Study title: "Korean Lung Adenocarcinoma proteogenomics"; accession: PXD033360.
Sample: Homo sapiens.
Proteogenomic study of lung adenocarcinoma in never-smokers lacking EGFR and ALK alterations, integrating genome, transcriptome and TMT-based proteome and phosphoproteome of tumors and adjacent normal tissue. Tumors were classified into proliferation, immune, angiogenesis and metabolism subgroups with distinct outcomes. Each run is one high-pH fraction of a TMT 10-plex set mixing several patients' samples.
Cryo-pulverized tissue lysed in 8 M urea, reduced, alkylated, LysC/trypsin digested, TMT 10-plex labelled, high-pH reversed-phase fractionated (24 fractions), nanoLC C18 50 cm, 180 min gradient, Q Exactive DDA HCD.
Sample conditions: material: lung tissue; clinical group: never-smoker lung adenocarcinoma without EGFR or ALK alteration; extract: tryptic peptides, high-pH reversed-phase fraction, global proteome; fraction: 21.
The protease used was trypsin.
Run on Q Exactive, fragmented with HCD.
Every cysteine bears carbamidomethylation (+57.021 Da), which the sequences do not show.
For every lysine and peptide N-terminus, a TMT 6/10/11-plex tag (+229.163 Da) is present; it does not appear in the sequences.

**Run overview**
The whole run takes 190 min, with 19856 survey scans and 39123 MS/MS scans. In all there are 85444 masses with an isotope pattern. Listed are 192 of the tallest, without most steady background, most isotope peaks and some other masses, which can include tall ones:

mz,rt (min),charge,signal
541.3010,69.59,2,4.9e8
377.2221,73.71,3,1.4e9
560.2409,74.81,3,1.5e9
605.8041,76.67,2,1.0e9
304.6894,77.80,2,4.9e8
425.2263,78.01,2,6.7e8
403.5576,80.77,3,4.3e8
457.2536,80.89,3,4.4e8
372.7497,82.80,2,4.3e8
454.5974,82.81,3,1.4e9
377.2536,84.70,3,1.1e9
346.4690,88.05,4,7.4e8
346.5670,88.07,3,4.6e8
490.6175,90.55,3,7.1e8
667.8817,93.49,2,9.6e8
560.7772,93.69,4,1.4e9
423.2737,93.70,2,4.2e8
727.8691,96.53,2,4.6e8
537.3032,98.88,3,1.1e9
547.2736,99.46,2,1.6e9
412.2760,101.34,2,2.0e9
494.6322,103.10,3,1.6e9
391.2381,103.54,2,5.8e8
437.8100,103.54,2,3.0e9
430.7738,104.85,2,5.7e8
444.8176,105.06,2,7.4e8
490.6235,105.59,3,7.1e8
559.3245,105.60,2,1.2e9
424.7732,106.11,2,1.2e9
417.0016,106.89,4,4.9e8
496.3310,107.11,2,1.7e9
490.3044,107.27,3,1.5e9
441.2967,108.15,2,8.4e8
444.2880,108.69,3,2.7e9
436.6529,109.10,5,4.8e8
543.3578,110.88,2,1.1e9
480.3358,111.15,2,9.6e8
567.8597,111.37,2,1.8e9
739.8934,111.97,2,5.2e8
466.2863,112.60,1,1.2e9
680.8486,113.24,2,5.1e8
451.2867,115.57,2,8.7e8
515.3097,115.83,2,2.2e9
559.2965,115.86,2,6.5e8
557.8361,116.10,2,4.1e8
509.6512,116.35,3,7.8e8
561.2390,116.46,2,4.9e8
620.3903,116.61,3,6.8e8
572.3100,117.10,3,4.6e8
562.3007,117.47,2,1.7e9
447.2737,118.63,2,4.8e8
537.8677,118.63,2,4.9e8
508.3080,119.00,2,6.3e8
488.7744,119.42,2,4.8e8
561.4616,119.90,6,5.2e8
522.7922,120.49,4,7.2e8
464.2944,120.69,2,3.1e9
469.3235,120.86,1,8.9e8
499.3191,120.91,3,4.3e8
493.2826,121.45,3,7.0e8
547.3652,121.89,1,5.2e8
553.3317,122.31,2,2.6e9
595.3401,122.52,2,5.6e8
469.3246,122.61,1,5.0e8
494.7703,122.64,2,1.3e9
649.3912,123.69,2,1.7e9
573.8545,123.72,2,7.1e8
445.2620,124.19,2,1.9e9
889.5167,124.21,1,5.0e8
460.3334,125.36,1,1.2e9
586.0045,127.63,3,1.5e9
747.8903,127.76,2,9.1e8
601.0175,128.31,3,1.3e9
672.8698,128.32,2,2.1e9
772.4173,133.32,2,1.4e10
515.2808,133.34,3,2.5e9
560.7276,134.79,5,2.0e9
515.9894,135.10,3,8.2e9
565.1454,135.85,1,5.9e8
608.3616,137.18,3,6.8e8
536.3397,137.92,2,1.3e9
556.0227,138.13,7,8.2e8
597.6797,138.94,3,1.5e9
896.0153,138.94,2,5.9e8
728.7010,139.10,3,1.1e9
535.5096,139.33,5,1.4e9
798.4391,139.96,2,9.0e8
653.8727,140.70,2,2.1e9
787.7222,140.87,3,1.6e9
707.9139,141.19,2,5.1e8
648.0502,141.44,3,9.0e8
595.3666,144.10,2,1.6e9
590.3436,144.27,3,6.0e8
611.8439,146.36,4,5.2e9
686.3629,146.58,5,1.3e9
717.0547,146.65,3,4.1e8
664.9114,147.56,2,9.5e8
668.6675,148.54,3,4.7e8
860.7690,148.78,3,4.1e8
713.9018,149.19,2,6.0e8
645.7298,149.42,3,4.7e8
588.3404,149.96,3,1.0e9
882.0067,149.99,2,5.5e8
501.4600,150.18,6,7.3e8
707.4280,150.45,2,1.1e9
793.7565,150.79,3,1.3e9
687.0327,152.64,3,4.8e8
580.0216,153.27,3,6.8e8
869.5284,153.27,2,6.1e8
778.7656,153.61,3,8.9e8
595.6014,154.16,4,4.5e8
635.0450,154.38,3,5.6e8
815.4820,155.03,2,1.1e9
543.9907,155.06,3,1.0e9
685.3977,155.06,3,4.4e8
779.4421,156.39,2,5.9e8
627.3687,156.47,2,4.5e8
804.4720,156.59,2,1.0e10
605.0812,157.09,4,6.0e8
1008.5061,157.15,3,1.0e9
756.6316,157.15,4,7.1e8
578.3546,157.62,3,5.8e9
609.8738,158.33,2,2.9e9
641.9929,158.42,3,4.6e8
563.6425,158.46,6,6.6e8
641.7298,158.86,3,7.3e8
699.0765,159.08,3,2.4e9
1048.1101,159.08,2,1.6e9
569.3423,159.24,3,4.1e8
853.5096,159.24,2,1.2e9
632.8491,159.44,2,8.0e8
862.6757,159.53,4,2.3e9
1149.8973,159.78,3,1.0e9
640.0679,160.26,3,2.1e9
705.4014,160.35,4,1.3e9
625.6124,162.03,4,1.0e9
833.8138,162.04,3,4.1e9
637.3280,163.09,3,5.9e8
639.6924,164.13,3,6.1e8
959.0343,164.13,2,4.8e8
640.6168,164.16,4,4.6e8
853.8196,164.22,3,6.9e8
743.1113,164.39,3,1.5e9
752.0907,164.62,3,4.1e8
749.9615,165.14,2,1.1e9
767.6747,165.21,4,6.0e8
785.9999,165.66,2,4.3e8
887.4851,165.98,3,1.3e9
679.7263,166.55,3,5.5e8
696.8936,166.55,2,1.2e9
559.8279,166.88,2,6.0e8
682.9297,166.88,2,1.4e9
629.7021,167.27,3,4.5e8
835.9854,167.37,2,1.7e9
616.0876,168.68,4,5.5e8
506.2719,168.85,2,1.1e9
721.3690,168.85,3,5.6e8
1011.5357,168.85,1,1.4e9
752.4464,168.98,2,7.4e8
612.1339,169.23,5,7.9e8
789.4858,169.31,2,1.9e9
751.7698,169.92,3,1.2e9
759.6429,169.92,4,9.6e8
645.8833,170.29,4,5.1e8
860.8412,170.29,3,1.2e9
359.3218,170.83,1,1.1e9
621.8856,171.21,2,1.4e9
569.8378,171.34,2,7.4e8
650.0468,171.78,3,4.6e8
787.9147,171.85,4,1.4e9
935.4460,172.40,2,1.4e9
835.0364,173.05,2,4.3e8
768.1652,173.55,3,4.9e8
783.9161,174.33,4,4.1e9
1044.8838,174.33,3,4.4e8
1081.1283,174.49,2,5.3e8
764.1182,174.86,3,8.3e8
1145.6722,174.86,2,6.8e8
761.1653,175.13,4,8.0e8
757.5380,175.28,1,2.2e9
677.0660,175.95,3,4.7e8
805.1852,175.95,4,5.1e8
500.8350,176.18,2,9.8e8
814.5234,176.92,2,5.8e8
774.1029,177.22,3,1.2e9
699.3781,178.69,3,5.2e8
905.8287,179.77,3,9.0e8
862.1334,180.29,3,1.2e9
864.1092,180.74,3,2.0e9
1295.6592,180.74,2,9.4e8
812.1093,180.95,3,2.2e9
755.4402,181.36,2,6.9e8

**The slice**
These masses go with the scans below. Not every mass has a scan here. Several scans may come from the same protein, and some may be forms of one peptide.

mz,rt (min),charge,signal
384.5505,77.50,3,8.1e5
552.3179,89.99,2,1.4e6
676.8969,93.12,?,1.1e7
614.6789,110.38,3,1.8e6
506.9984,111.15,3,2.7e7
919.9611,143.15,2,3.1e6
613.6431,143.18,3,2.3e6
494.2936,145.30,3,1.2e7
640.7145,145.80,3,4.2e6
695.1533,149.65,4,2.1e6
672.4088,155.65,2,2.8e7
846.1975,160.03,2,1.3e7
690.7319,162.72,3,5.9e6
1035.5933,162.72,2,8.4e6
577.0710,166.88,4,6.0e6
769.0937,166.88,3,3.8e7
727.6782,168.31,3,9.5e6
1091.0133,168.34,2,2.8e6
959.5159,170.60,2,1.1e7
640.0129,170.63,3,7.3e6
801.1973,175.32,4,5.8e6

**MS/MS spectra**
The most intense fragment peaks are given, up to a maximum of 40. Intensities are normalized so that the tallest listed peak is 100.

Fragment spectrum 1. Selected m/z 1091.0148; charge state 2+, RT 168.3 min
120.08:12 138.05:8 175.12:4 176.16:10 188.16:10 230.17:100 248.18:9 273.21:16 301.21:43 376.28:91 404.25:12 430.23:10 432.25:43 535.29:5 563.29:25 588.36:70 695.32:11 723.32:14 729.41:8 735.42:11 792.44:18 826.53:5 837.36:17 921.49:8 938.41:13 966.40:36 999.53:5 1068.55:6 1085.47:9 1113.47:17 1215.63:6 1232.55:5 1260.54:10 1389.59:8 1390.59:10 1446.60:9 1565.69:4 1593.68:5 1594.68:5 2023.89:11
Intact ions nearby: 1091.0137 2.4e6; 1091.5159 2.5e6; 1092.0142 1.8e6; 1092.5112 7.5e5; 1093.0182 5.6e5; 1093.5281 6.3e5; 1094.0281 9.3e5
Interpreted peaks: 120.08 (imm F), 230.17 (tag ion), 273.21 (a1), 301.21 (b1), 376.28 (y1), 404.25 (a2), 432.25 (b2), 535.29 (a3), 563.29 (b3), 588.36 (y3), 695.32 (a4), 723.32 (b4), 735.42 (y4), 792.44 (y5), 837.36 (b5), 921.49 (y6), 938.41 (a6), 966.40 (b6), 1068.55 (y7), 1085.47 (a7), 1113.47 (b7), 1215.63 (y8), 1232.55 (a8), 1260.54 (b8), 1389.59 (b9), 1390.59 (b9 isotope), 1446.60 (b10), 1593.68 (b11), 1594.68 (b11 isotope)
Ranking: {"AMMCNEFFEGFPDK": 0.99}
From: Protein S100-A4 (S100A4, P26447)

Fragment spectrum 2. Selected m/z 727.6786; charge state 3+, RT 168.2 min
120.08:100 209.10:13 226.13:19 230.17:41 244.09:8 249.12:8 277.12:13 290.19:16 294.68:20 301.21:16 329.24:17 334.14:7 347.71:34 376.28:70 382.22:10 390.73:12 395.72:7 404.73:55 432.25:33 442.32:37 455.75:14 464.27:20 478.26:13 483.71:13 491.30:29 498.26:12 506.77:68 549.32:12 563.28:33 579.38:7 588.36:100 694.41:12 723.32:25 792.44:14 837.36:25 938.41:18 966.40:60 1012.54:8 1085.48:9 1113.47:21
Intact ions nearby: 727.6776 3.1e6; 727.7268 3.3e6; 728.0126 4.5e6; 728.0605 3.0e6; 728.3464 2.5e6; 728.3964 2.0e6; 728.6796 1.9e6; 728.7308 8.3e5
Same neutral mass as scan 1, at another charge and at about the same time. Shared peaks include that scan's b3, b4, b5, b6, b7, y1, y3 and y5.
Interpreted peaks: 120.08 (imm F), 230.17 (tag ion), 244.09 (int NE), 249.12 (int EF-28), 277.12 (int EF), 294.68 (y3(2+)), 301.21 (b1), 334.14 (int FEG), 376.28 (y1), 432.25 (b2), 491.30 (y2), 563.28 (b3), 588.36 (y3), 723.32 (b4), 792.44 (y5), 837.36 (b5), 938.41 (a6), 966.40 (b6), 1085.48 (a7), 1113.47 (b7)
Ranking: {"AMMCNEFFEGFPDK": 0.99}
From: Protein S100-A4 (S100A4, P26447)

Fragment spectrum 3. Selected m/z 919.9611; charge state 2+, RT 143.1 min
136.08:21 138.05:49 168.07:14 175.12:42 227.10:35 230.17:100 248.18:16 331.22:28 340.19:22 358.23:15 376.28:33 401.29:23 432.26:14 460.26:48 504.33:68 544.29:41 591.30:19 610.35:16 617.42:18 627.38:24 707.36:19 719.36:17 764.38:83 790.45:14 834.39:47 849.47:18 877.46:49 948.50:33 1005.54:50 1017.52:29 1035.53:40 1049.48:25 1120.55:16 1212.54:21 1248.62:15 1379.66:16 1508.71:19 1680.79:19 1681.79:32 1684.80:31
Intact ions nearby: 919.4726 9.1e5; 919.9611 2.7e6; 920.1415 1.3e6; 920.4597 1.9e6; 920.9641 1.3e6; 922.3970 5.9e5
Interpreted peaks: 136.08 (imm Y), 175.12 (y1), 230.17 (tag ion), 331.22 (b1), 340.19 (int PEI), 401.29 (y3), 432.26 (a2), 460.26 (b2), 591.30 (b3), 610.35 (y5-17), 627.38 (y5), 719.36 (b4), 790.45 (y6), 834.39 (b5), 1005.54 (y8), 1049.48 (b7), 1120.55 (y9), 1212.54 (b8), 1248.62 (y10), 1379.66 (y11), 1508.71 (y12)
Ranking: {"TEMQDNTYPEILR": 0.99}
From: ATP-dependent RNA helicase DHX15 (DHX15, O43143)

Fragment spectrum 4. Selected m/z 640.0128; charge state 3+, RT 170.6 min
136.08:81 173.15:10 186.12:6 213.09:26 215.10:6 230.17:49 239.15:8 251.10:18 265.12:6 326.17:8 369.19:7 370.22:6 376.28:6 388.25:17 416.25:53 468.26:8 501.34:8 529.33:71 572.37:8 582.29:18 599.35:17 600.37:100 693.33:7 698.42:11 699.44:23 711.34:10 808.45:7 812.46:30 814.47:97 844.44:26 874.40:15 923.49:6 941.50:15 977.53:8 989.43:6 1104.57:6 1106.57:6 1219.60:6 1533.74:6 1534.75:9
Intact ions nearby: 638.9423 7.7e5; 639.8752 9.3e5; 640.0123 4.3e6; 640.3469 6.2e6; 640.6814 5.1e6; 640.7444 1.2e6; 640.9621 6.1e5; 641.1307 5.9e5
Interpreted peaks: 136.08 (imm Y), 213.09 (int PD), 215.10 (int VD), 230.17 (tag ion), 326.17 (int PDI), 369.19 (int RPD), 370.22 (int NVR), 388.25 (a1), 416.25 (b1), 468.26 (int VRPD), 501.34 (a2), 529.33 (b2), 572.37 (a3), 599.35 (y5), 600.37 (b3), 698.42 (y6), 699.44 (b4), 812.46 (y7), 814.47 (b5), 844.44 (b12(2+)), 923.49 (y8-18), 941.50 (y8), 977.53 (b6), 1104.57 (y9), 1106.57 (b7), 1219.60 (y10)
Ranking: {"WLAVDYENVRPDIV": 0.99}
From: Ornithine aminotransferase, mitochondrial (OAT, P04181)

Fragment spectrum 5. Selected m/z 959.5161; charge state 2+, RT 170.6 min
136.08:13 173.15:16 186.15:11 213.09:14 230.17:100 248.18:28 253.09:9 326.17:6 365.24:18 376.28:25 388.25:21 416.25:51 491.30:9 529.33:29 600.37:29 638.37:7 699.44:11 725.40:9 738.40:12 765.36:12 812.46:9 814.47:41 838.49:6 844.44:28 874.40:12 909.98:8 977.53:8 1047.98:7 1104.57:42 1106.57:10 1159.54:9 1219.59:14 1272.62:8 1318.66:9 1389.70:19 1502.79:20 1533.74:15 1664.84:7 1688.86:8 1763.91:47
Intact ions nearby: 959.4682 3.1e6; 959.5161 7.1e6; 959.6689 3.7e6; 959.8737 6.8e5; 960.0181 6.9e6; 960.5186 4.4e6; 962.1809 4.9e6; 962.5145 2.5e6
Same neutral mass as scan 4, in a different charge state and at about the same time. Shared peaks include that scan's b4, b5, b6, b7, b12(2+), y7, y9 and y10.
Interpreted peaks: 136.08 (imm Y), 213.09 (int PD), 230.17 (tag ion), 326.17 (int PDI), 388.25 (a1), 416.25 (b1), 529.33 (b2), 600.37 (b3), 699.44 (b4), 738.40 (b10(2+)), 812.46 (y7), 814.47 (b5), 844.44 (b12(2+)), 977.53 (b6), 1104.57 (y9), 1106.57 (b7), 1219.59 (y10), 1318.66 (y11), 1389.70 (y12), 1502.79 (y13)
Ranking: {"WLAVDYENVRPDIV": 0.99}
From: Ornithine aminotransferase, mitochondrial (OAT, P04181)

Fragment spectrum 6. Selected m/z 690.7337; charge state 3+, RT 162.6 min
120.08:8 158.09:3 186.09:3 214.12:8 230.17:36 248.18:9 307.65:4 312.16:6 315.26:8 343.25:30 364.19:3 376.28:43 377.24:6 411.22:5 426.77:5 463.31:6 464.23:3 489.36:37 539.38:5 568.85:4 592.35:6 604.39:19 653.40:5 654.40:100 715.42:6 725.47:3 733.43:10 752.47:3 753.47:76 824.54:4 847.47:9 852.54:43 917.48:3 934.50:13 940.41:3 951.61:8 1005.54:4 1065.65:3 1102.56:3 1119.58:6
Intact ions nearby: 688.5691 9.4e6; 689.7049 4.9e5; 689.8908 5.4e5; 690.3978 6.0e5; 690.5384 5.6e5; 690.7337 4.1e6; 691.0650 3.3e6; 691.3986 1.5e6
Interpreted peaks: 158.09 (int NA-28), 186.09 (int NA), 214.12 (int VN), 230.17 (tag ion), 312.16 (int PVD), 315.26 (a1), 343.25 (b1), 376.28 (y1), 411.22 (int PVDV), 489.36 (y2), 539.38 (b3), 604.39 (y3), 654.40 (b4), 715.42 (y4-18), 725.47 (a5), 733.43 (y4), 753.47 (b5), 824.54 (a6), 847.47 (y5), 852.54 (b6), 917.48 (y6-17), 934.50 (y6), 951.61 (b7), 1005.54 (y7), 1065.65 (b8), 1102.56 (y8-17), 1119.58 (y8)
Ranking: {"LPVDVVVNASNEDLK": 0.99}
From: Protein mono-ADP-ribosyltransferase PARP14 (PARP14, Q460N5)

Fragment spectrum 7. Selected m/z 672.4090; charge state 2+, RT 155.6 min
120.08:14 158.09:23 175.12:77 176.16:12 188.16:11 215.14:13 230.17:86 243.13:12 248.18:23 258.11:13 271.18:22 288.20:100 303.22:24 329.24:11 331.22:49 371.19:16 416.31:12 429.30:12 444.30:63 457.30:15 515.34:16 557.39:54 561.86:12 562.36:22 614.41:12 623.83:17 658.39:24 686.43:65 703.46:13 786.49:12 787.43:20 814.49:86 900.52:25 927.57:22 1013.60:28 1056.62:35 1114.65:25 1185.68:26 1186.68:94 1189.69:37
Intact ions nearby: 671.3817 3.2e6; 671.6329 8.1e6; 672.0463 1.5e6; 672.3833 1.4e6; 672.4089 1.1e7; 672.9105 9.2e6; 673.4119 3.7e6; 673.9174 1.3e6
Interpreted peaks: 158.09 (y1-17), 175.12 (y1), 215.14 (int IE-28), 230.17 (tag ion), 243.13 (int IE), 258.11 (int EQ), 271.18 (y2-17), 288.20 (y2), 303.22 (a1), 331.22 (b1), 371.19 (int IEQ), 416.31 (a2), 444.30 (b2), 557.39 (b3), 658.39 (y5), 686.43 (b4), 786.49 (a5), 787.43 (y6), 814.49 (b5), 900.52 (y7), 927.57 (b6), 1013.60 (y8), 1056.62 (b7)
Ranking: {"TLIEQIELR": 0.99}
From: Conserved oligomeric Golgi complex subunit 3 (COG3, Q96JB2)

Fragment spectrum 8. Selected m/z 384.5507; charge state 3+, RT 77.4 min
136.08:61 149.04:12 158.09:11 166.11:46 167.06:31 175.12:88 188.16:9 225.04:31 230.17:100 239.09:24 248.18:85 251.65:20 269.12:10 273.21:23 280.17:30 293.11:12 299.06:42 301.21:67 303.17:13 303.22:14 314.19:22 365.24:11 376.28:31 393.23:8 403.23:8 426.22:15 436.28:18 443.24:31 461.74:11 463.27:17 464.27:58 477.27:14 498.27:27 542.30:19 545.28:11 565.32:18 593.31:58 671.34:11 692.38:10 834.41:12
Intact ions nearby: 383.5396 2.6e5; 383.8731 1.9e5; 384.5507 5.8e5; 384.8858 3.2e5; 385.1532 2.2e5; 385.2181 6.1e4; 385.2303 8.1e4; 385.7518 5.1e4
Interpreted peaks: 136.08 (imm Y), 158.09 (y1-17), 166.11 (y2(2+)), 175.12 (y1), 230.17 (tag ion), 273.21 (a1), 280.17 (y4(2+)), 293.11 (int YE), 301.21 (b1), 314.19 (y2-17), 426.22 (y6(2+)), 436.28 (a2), 443.24 (y3-17), 464.27 (b2), 542.30 (y4-17), 565.32 (a3), 593.31 (b3), 671.34 (y5-17), 692.38 (b4), 834.41 (y6-17)
Ranking: {"AYEVERR": 0.99}
From: Lysine-specific demethylase PHF2 (PHF2, O75151)

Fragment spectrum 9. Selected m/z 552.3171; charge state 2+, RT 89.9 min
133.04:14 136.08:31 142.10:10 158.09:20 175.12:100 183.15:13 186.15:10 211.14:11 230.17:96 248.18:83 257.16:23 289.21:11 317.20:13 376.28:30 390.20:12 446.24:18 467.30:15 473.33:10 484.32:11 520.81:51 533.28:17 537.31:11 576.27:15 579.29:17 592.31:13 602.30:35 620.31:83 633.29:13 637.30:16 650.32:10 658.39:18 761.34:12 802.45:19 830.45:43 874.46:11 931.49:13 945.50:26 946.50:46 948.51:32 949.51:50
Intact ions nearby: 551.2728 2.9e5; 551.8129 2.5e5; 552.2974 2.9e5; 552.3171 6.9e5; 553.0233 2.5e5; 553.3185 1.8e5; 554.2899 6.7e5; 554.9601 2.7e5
Interpreted peaks: 158.09 (y1-17), 175.12 (y1), 230.17 (tag ion), 257.16 (y2-17), 289.21 (a1), 317.20 (b1), 446.24 (b2), 467.30 (y4-17), 484.32 (y4), 533.28 (b3), 592.31 (a4), 602.30 (b4-18), 620.31 (b4), 658.39 (y6), 802.45 (a6), 830.45 (b6)
Ranking: {"SESSPIVR": 0.99}
From: Centromere protein C (CENPC, Q03188)

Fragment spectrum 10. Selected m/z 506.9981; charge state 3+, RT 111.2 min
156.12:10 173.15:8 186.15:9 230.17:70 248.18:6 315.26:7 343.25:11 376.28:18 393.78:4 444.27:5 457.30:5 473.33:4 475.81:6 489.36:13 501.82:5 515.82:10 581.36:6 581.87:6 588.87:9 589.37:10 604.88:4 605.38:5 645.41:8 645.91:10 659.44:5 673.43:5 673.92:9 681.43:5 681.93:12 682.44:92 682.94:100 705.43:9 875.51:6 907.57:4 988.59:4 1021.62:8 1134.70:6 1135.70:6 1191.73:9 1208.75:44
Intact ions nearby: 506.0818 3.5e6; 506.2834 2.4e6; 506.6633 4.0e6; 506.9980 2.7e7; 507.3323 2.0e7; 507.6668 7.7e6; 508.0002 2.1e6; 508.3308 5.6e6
Interpreted peaks: 230.17 (tag ion), 315.26 (a1), 343.25 (b1), 376.28 (y1), 457.30 (b2), 489.36 (y2), 515.82 (b5(2+)), 588.87 (y6(2+)), 589.37 (y6(2+) isotope), 705.43 (y4)
Ranking: {"LNKSELK": 0.90}
From: Protein S100-A4 (S100A4, P26447)

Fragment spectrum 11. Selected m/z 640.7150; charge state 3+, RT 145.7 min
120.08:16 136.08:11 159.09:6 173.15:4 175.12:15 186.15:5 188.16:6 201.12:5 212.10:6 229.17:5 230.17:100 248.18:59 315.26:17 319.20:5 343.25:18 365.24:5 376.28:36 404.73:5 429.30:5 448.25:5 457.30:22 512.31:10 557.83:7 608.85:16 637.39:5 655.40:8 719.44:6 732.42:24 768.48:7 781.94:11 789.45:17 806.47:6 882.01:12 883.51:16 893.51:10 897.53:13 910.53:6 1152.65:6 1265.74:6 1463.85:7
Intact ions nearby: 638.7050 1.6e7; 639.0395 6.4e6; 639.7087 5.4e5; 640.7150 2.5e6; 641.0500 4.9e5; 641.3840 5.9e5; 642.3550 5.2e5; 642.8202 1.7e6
Interpreted peaks: 120.08 (imm F), 201.12 (int LS), 212.10 (int NP), 230.17 (tag ion), 315.26 (a1), 343.25 (b1), 376.28 (y1), 429.30 (a2), 457.30 (b2), 512.31 (y7(2+)), 637.39 (b4-18), 655.40 (b4), 719.44 (y4-17), 732.42 (y11(2+)), 768.48 (b5), 789.45 (y12(2+)), 806.47 (y5-17), 893.51 (y6-17), 897.53 (b6), 910.53 (y6), 1152.65 (y8), 1265.74 (y9), 1463.85 (y11)
Ranking: {"INPTLELSSGFRK": 0.99}
From: Macrophage-expressed gene 1 protein (MPEG1, Q2M385)

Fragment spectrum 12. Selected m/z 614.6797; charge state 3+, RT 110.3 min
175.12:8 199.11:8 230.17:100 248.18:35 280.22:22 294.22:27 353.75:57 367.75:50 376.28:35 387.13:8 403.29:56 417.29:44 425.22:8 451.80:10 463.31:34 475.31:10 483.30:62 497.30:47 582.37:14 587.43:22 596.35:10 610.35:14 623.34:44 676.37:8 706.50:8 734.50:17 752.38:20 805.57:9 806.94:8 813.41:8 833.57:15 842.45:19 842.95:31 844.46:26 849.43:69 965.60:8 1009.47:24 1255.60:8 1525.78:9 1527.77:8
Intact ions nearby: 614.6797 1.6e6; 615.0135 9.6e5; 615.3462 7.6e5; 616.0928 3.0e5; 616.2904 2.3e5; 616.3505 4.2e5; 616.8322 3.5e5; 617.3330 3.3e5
Interpreted peaks: 230.17 (tag ion), 294.22 (b1(2+)), 367.75 (b2(2+)), 376.28 (y1), 387.13 (int CPE), 417.29 (b3(2+)), 425.22 (y5(2+)), 463.31 (y2), 497.30 (b4(2+)), 587.43 (b1), 610.35 (b6(2+)), 623.34 (y3), 706.50 (a2), 734.50 (b2), 752.38 (y4), 805.57 (a3), 833.57 (b3), 849.43 (y5), 1009.47 (y6), 1255.60 (y8)
Ranking: {"KFVCPECSK": 0.99}
From: Transcription factor Sp3 (SP3, Q02447)

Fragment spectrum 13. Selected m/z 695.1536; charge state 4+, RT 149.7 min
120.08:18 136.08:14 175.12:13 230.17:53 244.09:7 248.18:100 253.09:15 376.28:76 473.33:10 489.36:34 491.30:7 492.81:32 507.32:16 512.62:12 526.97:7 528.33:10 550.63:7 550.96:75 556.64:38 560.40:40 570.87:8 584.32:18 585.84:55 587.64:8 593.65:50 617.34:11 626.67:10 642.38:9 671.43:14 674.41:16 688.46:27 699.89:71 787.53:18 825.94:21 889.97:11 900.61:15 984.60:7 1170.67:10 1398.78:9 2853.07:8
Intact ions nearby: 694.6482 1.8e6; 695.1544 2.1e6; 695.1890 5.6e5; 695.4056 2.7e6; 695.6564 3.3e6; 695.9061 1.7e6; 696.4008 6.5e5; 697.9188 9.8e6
Interpreted peaks: 230.17 (tag ion), 244.09 (int DQ), 253.09 (int DH), 376.28 (y1), 489.36 (y2), 492.81 (b7(2+)), 512.62 (b12(3+)), 528.33 (b8(2+)), 550.96 (b13(3+)), 560.40 (y3), 585.84 (b9(2+)), 593.65 (b14(3+)), 626.67 (b15(3+)), 642.38 (b10(2+)), 671.43 (y4-17), 688.46 (y4), 699.89 (b11(2+)), 787.53 (y5), 825.94 (b13(2+)), 889.97 (b14(2+)), 900.61 (y6), 984.60 (b7), 1170.67 (b9), 1398.78 (b11)
Ranking: {"RIVITGDADIDHDQVLVQAIK": 0.99}
From: Protein 4.1 (EPB41, P11171)

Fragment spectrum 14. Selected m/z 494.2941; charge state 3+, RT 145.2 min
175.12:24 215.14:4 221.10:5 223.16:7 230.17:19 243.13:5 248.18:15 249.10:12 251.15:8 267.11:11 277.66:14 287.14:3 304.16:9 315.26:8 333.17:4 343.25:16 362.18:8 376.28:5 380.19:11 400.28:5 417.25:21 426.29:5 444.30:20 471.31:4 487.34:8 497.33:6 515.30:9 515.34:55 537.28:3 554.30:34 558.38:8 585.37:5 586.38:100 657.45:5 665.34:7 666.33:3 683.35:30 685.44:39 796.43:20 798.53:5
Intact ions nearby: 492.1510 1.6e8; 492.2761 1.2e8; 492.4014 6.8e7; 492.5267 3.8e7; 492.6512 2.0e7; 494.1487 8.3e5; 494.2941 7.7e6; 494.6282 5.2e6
Interpreted peaks: 175.12 (y1), 215.14 (int IE-28), 223.16 (int HL-28), 230.17 (tag ion), 243.13 (int IE), 249.10 (int EH-18), 251.15 (int HL), 267.11 (int EH), 277.66 (y4(2+)), 287.14 (y2-17), 304.16 (y2), 315.26 (a1), 333.17 (y5-18(2+)), 343.25 (b1), 362.18 (int IEH-18), 380.19 (int IEH), 417.25 (y3), 426.29 (b2-18), 444.30 (b2), 487.34 (a3), 497.33 (b3-18), 515.34 (b3), 537.28 (y4-17), 554.30 (y4), 558.38 (a4), 586.38 (b4), 657.45 (a5), 665.34 (y5-18), 683.35 (y5), 685.44 (b5), 796.43 (y6), 798.53 (b6)
Ranking: {"ITAAVIEHLER": 0.99}
From: Glutamyl-tRNA(Gln) amidotransferase subunit C, mitochondrial (GATC, O43716)

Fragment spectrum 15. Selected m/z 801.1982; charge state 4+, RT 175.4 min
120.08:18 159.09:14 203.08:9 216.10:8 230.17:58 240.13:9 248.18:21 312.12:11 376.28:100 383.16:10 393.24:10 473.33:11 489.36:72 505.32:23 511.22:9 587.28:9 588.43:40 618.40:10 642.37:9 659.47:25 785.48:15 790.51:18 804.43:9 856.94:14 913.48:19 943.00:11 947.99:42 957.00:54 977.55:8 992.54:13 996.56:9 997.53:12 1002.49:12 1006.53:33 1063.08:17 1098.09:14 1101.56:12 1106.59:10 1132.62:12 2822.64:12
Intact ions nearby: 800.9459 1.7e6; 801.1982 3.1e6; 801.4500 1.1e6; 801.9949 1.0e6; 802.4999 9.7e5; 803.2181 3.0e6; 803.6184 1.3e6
Interpreted peaks: 203.08 (int AM), 216.10 (int SQ), 230.17 (tag ion), 376.28 (y1), 393.24 (b1), 489.36 (y2), 588.43 (y3), 659.47 (y4), 790.51 (y5), 856.94 (b13(2+)), 913.48 (b14(2+)), 947.99 (b15-18(2+)), 957.00 (b15(2+)), 997.53 (b16-18(2+)), 1006.53 (b16(2+)), 1063.08 (b17(2+)), 1106.59 (b18(2+))
Ranking: {"YVMTTTTLERTEGLSVLSQAMAVIK with an M+1 precursor": 0.98}
From: Eukaryotic translation initiation factor 2 subunit 1 (EIF2S1, P05198)

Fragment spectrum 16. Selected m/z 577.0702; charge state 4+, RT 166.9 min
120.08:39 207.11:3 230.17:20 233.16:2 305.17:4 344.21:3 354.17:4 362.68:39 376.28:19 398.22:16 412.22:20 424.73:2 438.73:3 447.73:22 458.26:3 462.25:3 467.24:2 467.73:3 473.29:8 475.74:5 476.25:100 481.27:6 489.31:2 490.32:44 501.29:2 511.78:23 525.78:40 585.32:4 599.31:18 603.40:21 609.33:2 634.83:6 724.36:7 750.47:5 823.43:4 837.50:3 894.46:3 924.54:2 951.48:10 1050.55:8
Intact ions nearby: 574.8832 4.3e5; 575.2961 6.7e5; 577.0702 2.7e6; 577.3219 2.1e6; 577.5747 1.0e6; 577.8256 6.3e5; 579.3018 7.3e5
Interpreted peaks: 120.08 (imm F), 230.17 (tag ion), 305.17 (b3(2+)), 344.21 (b1), 354.17 (b4-17(2+)), 362.68 (b4(2+)), 376.28 (y1), 412.22 (b5(2+)), 438.73 (b6-18(2+)), 447.73 (b6(2+)), 467.24 (b7-18(2+)), 467.73 (b7-17(2+)), 473.29 (y2-17), 476.25 (b7(2+)), 481.27 (b2), 490.32 (y2), 525.78 (b8(2+)), 599.31 (b9(2+)), 603.40 (y3), 609.33 (b3), 634.83 (b10(2+)), 724.36 (b4), 750.47 (y4), 823.43 (b5), 837.50 (y5), 894.46 (b6), 924.54 (y6), 951.48 (b7), 1050.55 (b8)
Ranking: {"NHQDVAGVFALSSFLNK": 0.99}
From: Lysophospholipase-like protein 1 (LYPLAL1, Q5VWZ2)

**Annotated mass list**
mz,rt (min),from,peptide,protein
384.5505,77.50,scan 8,AYEVERR,PHF2
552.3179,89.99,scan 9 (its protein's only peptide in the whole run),SESSPIVR,CENPC (rests on one peptide)
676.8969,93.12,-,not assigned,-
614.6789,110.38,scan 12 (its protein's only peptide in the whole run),KFVCPECSK,SP3 (rests on one peptide)
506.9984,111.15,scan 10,LNKSELK,S100A4
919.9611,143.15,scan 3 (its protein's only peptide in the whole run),TEMQDNTYPEILR,DHX15 (rests on one peptide)
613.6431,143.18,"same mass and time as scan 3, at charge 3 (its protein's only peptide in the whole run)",TEMQDNTYPEILR,DHX15 (rests on one peptide)
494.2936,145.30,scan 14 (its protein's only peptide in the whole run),ITAAVIEHLER,GATC (rests on one peptide)
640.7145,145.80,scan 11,INPTLELSSGFRK,MPEG1
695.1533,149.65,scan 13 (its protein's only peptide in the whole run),RIVITGDADIDHDQVLVQAIK,EPB41 (rests on one peptide)
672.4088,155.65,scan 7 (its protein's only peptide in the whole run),TLIEQIELR,COG3 (rests on one peptide)
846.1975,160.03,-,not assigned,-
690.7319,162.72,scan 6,LPVDVVVNASNEDLK,PARP14
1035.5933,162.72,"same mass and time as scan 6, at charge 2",LPVDVVVNASNEDLK,PARP14
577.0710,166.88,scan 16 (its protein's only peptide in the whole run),NHQDVAGVFALSSFLNK,LYPLAL1 (rests on one peptide)
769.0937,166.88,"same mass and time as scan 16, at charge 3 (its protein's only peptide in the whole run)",NHQDVAGVFALSSFLNK,LYPLAL1 (rests on one peptide)
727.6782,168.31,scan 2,AMMCNEFFEGFPDK,S100A4
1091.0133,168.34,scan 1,AMMCNEFFEGFPDK,S100A4
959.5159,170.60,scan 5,WLAVDYENVRPDIV,OAT
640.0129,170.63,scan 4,WLAVDYENVRPDIV,OAT
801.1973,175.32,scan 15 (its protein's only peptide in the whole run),YVMTTTTLERTEGLSVLSQAMAVIK with an M+1 precursor,EIF2S1 (rests on one peptide)

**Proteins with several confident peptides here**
- Scans 1, 2 and 10: 2 peptides of Protein S100-A4 (S100A4, P26447). These scans cover residues 29-35 and 83-96 of its 101 residues.